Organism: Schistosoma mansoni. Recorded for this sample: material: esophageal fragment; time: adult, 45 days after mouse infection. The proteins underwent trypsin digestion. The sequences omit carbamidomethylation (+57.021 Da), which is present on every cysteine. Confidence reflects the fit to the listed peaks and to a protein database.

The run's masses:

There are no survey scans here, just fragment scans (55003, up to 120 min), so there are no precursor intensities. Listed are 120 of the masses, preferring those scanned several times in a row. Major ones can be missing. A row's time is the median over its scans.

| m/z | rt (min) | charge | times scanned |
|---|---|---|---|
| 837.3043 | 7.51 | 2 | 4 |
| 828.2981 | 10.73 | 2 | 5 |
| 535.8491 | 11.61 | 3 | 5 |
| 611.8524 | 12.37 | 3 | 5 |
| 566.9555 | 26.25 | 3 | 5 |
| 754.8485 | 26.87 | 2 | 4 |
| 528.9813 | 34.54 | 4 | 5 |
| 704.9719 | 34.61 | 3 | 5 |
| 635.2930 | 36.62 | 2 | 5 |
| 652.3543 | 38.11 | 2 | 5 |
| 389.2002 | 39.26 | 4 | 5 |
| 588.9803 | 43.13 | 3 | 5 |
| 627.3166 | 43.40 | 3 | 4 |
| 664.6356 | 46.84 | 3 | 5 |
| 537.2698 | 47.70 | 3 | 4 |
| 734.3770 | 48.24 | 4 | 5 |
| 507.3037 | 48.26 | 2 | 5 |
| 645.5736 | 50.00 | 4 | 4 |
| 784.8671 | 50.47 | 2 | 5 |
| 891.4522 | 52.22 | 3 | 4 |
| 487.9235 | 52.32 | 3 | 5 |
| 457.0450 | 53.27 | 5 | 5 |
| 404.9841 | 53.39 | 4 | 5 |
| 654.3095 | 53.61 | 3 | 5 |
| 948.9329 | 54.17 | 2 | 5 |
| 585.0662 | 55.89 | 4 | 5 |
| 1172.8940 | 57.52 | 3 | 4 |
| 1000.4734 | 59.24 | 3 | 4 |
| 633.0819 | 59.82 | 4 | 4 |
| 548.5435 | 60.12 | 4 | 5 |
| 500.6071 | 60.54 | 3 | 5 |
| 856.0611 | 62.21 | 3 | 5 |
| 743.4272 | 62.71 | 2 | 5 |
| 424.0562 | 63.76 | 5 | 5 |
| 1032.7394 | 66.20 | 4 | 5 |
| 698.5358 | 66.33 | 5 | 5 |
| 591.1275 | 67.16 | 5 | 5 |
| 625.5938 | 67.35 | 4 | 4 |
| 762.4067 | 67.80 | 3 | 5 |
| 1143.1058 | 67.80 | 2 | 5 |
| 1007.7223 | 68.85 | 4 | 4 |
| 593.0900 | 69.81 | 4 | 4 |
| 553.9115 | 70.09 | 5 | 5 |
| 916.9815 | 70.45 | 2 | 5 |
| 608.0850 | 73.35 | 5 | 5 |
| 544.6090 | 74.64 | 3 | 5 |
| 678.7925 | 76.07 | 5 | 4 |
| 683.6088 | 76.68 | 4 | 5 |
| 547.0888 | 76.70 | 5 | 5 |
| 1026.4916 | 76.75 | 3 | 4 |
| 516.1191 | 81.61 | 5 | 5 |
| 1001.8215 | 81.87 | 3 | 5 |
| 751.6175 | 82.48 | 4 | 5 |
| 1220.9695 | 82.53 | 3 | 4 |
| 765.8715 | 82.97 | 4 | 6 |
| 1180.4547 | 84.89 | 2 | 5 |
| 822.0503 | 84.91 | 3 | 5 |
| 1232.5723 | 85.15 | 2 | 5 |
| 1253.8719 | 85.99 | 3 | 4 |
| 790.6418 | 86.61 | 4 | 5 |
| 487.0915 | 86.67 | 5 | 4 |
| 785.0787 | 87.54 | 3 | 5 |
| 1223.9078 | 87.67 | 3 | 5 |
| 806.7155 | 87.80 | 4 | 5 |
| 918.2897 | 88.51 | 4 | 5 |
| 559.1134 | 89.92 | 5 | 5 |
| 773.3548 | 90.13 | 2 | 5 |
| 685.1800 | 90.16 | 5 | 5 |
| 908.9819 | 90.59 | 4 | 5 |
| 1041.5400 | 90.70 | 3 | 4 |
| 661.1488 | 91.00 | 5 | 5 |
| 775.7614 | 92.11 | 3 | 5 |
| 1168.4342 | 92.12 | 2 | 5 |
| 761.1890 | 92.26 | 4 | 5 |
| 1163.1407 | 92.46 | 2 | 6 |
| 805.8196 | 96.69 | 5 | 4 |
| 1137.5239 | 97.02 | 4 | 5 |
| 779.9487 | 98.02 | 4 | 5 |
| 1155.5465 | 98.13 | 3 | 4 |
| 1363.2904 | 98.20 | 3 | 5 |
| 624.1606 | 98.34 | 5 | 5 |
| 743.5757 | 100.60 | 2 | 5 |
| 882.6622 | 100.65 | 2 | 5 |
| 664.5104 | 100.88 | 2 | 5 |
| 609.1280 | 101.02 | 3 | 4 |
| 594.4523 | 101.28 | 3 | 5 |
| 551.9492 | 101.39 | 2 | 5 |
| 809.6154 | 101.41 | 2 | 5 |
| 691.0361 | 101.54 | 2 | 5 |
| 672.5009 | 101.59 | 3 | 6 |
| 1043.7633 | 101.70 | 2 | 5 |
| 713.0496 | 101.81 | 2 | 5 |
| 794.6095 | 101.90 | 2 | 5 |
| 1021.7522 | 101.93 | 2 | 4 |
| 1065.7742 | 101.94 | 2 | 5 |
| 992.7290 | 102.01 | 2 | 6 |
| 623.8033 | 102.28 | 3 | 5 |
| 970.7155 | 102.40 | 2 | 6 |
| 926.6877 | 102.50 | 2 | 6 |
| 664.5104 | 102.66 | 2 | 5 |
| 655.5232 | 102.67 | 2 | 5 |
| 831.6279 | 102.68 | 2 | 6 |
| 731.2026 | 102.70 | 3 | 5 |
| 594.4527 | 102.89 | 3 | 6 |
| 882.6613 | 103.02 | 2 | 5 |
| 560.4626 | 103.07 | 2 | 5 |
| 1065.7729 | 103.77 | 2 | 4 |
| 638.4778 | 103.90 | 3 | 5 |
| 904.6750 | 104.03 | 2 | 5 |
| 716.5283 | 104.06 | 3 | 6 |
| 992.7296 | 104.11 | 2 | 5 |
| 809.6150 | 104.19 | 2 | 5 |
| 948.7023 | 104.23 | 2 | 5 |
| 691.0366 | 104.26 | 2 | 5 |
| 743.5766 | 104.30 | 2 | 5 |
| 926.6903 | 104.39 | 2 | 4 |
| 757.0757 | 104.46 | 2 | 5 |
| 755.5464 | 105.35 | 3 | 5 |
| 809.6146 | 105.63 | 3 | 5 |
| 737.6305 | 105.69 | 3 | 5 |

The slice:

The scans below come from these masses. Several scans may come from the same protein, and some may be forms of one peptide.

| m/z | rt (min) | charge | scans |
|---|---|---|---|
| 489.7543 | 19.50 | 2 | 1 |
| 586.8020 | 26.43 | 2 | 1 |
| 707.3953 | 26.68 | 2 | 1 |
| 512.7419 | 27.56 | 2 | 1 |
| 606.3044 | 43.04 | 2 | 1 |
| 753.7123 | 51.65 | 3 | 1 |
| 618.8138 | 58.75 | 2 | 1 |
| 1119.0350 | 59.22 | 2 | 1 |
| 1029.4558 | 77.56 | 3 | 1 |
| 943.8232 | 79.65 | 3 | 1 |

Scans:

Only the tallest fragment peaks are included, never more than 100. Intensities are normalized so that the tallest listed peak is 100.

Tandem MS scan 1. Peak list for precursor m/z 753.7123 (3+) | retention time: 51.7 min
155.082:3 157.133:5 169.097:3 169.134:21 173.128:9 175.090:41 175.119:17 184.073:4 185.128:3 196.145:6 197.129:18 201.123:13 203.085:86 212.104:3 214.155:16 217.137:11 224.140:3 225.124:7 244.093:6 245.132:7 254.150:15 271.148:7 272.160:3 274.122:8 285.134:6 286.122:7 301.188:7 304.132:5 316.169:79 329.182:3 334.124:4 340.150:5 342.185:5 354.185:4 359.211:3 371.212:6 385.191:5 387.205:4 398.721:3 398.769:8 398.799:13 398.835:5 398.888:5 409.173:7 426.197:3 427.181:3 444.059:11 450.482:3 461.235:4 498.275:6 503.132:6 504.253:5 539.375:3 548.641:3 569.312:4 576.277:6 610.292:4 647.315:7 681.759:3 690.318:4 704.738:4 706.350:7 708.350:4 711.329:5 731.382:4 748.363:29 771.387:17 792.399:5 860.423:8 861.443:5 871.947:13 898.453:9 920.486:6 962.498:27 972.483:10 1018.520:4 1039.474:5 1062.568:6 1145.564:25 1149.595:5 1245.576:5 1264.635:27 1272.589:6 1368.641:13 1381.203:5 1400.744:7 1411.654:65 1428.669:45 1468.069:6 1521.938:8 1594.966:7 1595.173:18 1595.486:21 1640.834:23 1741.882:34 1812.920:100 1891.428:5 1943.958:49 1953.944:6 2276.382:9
Interpreted peaks: y1 +R (175.119), y4 +NTN (504.253), y6 +NL (731.382), y7 +E (860.423), y9 +ER (1145.564), y13^2 (771.387), y14 +V (1640.834), y15 +T (1741.882), y16 +A (1812.920), y17 +M (1943.958), y17^2 (972.483), b2 +MA (203.085), b3 +L (316.169), y12-NH3 (1411.654), y16-NH3^2 (898.453), b18-NH3 (1953.944), a2 (175.090), int. AL-CO (157.133), int. PA (169.097), int. TV-CO (173.128), int. AL (185.128), int. TV (201.123), int. LM-CO (217.137), int. EN (244.093), int. LM (245.132), int. ATV-H2O (254.150), int. ATV (272.160), int. MAT-H2O (286.122), int. MAT (304.132), int. LNT (329.182), int. ALMA (387.205)
Proposed peptide: MALMATVIPADERENLNTNR [99%]

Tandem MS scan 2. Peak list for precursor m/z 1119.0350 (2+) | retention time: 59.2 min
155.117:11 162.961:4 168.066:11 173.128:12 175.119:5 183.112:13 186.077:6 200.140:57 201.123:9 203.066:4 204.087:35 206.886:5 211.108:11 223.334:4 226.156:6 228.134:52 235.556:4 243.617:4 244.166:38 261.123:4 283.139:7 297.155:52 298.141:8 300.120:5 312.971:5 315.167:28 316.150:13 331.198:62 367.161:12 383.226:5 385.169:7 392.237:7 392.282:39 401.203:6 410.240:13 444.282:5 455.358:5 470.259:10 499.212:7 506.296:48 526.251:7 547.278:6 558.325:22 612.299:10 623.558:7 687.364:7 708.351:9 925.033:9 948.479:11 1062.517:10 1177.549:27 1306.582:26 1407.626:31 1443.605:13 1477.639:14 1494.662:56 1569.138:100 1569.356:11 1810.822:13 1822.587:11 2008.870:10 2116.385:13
Interpreted peaks: y2 +PK (244.166), y3 +S (331.198), y4 +I (444.282), y5 +N (558.325), y6 +E (687.364), y8 +NF (948.479), y9 +N (1062.517), y10 +D (1177.549), y11 +E (1306.582), y12 +T (1407.626), y13 +S (1494.662), b2 +NI (228.134), b3 +S (315.167), y2-H2O (226.156), y13-NH3 (1477.639), b2-NH3 (211.108), b3-H2O (297.155), b3-NH3 (298.141), b4-H2O (410.240), b5-NH3 (526.251), b6-H2O (612.299), a2 (200.140), int. IS-CO (173.128), int. IS-H2O (183.112), int. IS (201.123), int. DS (203.066), int. SID (316.150)
Proposed peptide: NISIDSLSTEDNNFENISPK [99%]

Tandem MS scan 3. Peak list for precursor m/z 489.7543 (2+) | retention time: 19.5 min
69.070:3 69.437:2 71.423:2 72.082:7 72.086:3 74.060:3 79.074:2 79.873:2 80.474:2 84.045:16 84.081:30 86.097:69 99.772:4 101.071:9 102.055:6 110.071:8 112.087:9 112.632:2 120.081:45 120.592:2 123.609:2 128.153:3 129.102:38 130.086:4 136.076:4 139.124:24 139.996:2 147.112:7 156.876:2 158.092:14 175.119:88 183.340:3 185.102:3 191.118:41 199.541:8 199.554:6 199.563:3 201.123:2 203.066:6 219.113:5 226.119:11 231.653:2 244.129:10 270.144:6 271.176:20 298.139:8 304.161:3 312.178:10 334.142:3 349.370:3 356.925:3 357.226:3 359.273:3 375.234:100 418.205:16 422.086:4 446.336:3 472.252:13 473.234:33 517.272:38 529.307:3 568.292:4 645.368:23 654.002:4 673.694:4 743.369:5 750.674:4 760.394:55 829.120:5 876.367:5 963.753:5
Interpreted peaks: y1 +R (175.119), y2 +E (304.161), y3 +N (418.205), y4 +V (517.272), y5 +K (645.368), y6 +D (760.394), b2 +AF (219.113), b3 +D (334.142), y1-NH3 (158.092), y6-NH3 (743.369), a2 (191.118), imm(V) (72.082), imm(E-H2O) (84.045), imm(K-NH3) (84.081), imm(E) (102.055), imm(R-NH3) (112.087), imm(F) (120.081)
Proposed peptide: AFDKVNER [99%]

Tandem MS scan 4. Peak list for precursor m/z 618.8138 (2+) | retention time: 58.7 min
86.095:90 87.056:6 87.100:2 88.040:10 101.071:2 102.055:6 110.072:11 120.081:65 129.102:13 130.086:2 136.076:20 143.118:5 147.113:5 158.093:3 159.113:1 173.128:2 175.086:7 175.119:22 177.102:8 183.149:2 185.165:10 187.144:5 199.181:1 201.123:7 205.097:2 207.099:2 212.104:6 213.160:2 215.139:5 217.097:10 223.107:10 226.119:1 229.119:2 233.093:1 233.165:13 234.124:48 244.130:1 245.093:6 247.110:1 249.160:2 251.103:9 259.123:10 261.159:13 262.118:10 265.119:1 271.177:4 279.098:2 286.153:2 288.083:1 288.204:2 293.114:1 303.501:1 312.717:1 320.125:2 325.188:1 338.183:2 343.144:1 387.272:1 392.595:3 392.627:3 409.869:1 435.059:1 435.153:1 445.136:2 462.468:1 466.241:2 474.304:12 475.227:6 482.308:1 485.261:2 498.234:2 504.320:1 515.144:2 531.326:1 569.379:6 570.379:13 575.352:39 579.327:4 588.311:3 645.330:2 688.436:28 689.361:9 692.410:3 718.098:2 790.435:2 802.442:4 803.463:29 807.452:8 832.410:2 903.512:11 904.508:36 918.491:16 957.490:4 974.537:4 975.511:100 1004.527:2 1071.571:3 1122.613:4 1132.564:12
Interpreted peaks: y1 +R (175.119), y2 +I (288.204), y3 +V (387.272), y4 +S (474.304), y5 +T (575.352), y6 +I (688.436), y7 +D (803.463), y8 +D (918.491), y9 +G (975.511), b2 +NF (262.118), y1-NH3 (158.093), y2-NH3 (271.177), b2-NH3 (245.093), a1 (87.056), a2 (234.124), int. FG-CO (177.102), int. VI-CO (185.165), int. IT-CO (187.144), int. DI-CO (201.123), int. FG (205.097), int. VI (213.160), int. IT (215.139), int. DI (229.119), int. GDD (288.083), int. FGD (320.125), int. FGDD (435.153), imm(L/I) (86.095), imm(D) (88.040), imm(F) (120.081), imm(L/I) M+1 (87.100)
Proposed peptide: NFGDDITSVIR [99%]
Probably co-isolated: IFAPNILQYR, charge 2, m/z 617.85; its peaks: b2 (261.159), y2 (338.183), y3 (466.241), y4 (579.327), y5 (692.410), y7 (903.512), y8 (974.537)

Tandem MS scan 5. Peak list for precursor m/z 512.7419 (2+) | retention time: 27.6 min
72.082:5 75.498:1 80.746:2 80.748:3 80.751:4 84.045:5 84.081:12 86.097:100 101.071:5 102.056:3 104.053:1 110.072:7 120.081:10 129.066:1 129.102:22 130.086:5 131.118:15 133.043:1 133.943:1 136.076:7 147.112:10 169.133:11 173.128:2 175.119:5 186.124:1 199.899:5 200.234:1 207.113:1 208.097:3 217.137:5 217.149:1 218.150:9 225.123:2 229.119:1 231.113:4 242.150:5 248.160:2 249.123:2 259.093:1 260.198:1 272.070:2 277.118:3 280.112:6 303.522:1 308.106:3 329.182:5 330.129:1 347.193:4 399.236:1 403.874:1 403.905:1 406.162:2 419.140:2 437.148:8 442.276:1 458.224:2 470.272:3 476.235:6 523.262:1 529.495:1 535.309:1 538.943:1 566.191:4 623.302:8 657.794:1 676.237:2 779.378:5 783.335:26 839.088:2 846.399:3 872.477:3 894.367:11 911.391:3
Interpreted peaks: y1 +K (147.112), y2 +A (218.150), y3 +E (347.193), y4 +E (476.235), y5 +F (623.302), y6 +C (783.335), y7 +Q (911.391), b2 +IQ (242.150), y1-H2O (129.102), y1-NH3 (130.086), y3-H2O (329.182), y4-H2O (458.224), y7-NH3 (894.367), b2-NH3 (225.123), int. FE-CO (249.123), int. EE (259.093), int. FE (277.118), int. CF-CO (280.112), int. CF (308.106), int. EEA (330.129), int. FEE (406.162), int. CFE-H2O (419.140), int. CFE (437.148), int. CFEE (566.191), imm(E-H2O) (84.045), imm(K-NH3) (84.081), imm(L/I) (86.097), imm(Q) (101.071), imm(E) (102.056), imm(F) (120.081), imm(C(cam)) (133.043)
Proposed peptide: IQCFEEAK [99%]

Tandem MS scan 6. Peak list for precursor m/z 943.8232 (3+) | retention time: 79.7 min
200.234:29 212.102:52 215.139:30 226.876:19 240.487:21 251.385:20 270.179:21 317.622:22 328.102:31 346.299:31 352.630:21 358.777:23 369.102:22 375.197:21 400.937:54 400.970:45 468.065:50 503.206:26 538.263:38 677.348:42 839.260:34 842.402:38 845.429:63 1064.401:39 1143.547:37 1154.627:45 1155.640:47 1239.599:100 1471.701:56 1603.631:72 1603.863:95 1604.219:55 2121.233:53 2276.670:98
Interpreted peaks: y3 +NNK (375.197), y4 +Y (538.263), y10 (1239.599), b6 (677.348), b8 +PA (845.429), b11-H2O (1154.627), b11-H2O M+1 (1155.640)
Proposed peptide: SRQTGFPALITIFSAPNYLDVYNNK [60%]

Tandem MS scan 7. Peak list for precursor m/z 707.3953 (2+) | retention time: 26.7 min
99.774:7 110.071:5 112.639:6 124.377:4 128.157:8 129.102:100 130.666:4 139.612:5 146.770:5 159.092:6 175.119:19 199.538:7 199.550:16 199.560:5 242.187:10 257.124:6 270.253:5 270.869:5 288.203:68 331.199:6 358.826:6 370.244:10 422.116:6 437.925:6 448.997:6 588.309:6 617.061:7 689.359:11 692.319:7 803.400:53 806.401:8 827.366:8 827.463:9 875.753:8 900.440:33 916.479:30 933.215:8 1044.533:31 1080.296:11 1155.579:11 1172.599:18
Interpreted peaks: y1 +R (175.119), y2 +L (288.203), y5 +AND (588.309), y6 +T (689.359), y7 +N (803.400), y8 +I (916.479), y9 +Q (1044.533), y10 +Q (1172.599), b2 +LK (242.187), b3 +Q (370.244), y10-NH3 (1155.579), int. QQ (257.124)
Proposed peptide: LKQQINTANDLR [99%]

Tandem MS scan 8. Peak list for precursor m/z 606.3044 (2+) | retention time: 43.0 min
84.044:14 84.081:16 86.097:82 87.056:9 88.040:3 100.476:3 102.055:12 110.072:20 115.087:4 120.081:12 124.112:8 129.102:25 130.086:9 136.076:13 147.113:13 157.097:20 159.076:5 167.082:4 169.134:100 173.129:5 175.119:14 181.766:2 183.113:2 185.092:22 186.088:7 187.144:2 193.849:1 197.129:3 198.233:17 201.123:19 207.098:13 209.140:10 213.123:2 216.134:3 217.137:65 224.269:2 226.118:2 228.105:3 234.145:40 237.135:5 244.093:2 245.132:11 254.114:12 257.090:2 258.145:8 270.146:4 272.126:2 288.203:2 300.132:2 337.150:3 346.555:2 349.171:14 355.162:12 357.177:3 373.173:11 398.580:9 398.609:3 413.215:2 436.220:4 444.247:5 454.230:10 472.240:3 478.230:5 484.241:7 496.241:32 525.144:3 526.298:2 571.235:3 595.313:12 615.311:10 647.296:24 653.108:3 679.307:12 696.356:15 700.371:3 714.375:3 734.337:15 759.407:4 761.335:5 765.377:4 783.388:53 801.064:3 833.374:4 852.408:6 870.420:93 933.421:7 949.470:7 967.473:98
Interpreted peaks: y1 +K (147.113), y2 +S (234.145), y3 +D (349.171), y4 +F (496.241), y5 +V (595.313), y6 +T (696.356), y7 +S (783.388), y8 +S (870.420), y9 +P (967.473), y9^2 (484.241), b2 +LM (245.132), y1-H2O (129.102), y1-NH3 (130.086), y2-H2O (216.134), y4-H2O (478.230), y7-H2O (765.377), y8-H2O (852.408), y9-H2O (949.470), a2 (217.137), int. PS-CO (157.097), int. PS-H2O (167.082), int. TV-CO (173.129), int. TV-H2O (183.113), int. PS (185.092), int. TV (201.123), int. PSS-H2O (254.114), int. PSS (272.126), int. PSST (373.173), int. PSSTV (472.240), imm(K-NH3) (84.081), imm(L/I) (86.097), imm(D) (88.040), imm(F) (120.081)
Proposed peptide: LMPSSTVFDSK [99%]

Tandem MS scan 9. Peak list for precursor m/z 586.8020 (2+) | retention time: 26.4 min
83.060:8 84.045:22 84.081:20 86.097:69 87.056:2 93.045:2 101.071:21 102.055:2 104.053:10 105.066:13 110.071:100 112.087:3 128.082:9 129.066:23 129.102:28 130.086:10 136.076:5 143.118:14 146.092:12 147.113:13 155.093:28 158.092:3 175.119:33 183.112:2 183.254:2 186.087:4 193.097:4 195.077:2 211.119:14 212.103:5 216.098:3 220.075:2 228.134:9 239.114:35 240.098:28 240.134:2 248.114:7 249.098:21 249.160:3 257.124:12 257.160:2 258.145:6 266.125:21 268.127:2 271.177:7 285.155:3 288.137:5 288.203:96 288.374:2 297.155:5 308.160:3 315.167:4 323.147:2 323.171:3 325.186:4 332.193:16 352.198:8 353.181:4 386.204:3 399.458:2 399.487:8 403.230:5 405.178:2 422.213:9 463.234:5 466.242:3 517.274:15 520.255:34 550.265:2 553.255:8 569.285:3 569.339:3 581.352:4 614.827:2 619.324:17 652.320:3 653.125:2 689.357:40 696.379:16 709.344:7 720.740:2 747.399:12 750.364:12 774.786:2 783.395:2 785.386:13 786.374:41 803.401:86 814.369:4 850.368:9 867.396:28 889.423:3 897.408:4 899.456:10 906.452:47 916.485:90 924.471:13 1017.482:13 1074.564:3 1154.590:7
Compared with scan 7, this peptide measures about 241.19 Da lighter. Shared peaks include that scan's y1, y2, y6, y7 and y8.
Interpreted peaks: y1 +R (175.119), y2 +L (288.203), y3 +D (403.230), y4 +N (517.274), y6 +TA (689.357), y7 +N (803.401), y8 +I (916.485), b2 +QQ (257.124), y1-NH3 (158.092), y2-NH3 (271.177), y3-NH3 (386.204), y7-H2O (785.386), y7-NH3 (786.374), y8-NH3 (899.456), b2-H2O (239.114), b2-NH3 (240.098), b3-H2O (352.198), b3-NH3 (353.181), b4-H2O (466.242), b8-H2O (867.396), a1 (101.071), int. AN (186.087), int. NT (216.098), int. IN (228.134), imm(Q-NH3) (84.045), imm(L/I) (86.097), imm(N) (87.056), imm(R-NH3) (112.087)
Proposed peptide: QQINTANDLR [99%]

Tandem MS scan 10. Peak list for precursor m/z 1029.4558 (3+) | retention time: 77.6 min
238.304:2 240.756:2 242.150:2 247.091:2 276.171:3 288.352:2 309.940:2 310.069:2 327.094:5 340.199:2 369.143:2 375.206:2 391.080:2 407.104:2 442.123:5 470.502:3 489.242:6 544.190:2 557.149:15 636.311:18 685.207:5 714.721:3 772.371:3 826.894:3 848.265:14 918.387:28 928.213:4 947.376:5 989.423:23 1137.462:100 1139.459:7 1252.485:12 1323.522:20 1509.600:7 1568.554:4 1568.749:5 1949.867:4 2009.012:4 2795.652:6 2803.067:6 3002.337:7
Interpreted peaks: y4 (489.242), y5 +F (636.311), y9 (1137.462), y10 +D (1252.485), y11 +A (1323.522), y12 +W (1509.600), b2 +FK (276.171), b17 (1949.867), int. MCD (407.104)
Proposed peptide: FKEPPAFGAMCDLLWADPCEDFGQER [90%]

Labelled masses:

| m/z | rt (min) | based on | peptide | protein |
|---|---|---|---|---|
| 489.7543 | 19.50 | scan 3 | AFDKVNER | Serine/threonine-protein phosphatase (Q9NFN2) |
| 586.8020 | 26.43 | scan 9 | QQINTANDLR | Serine/threonine-protein phosphatase (Q9NFN2) |
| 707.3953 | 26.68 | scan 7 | LKQQINTANDLR | Serine/threonine-protein phosphatase (Q9NFN2) |
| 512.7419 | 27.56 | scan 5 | IQCFEEAK | Serine/threonine-protein phosphatase (Q9NFN2) |
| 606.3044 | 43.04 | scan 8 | LMPSSTVFDSK | Serine/threonine-protein phosphatase (Q9NFN2) |
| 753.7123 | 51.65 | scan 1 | MALMATVIPADERENLNTNR | 5'-deoxynucleotidase HDDC2 (A0A5K4EZX9) |
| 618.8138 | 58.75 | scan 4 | NFGDDITSVIR | E3 ubiquitin-protein ligase CHIP (A0A3Q0KS20) |
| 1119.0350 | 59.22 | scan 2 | NISIDSLSTEDNNFENISPK | E3 ubiquitin-protein ligase CHIP (A0A3Q0KS20) |
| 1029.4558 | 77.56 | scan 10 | FKEPPAFGAMCDLLWADPCEDFGQER | Serine/threonine-protein phosphatase (Q9NFN2) |
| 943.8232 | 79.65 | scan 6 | SRQTGFPALITIFSAPNYLDVYNNK (uncertain) | Serine/threonine-protein phosphatase (Q9NFN2), if the peptide is right |

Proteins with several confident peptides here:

- Scans 2 and 4: 2 peptides of E3 ubiquitin-protein ligase CHIP (A0A3Q0KS20). These scans cover residues 119-129 and 188-207 of its 318 residues.
- Scans 3, 5, 7, 8, 9 and 10: 6 peptides of Serine/threonine-protein phosphatase (Q9NFN2). These scans cover residues 25-35, 215-240, 452-467 and 558-569 of its 644 residues. Scan 6 may belong here too.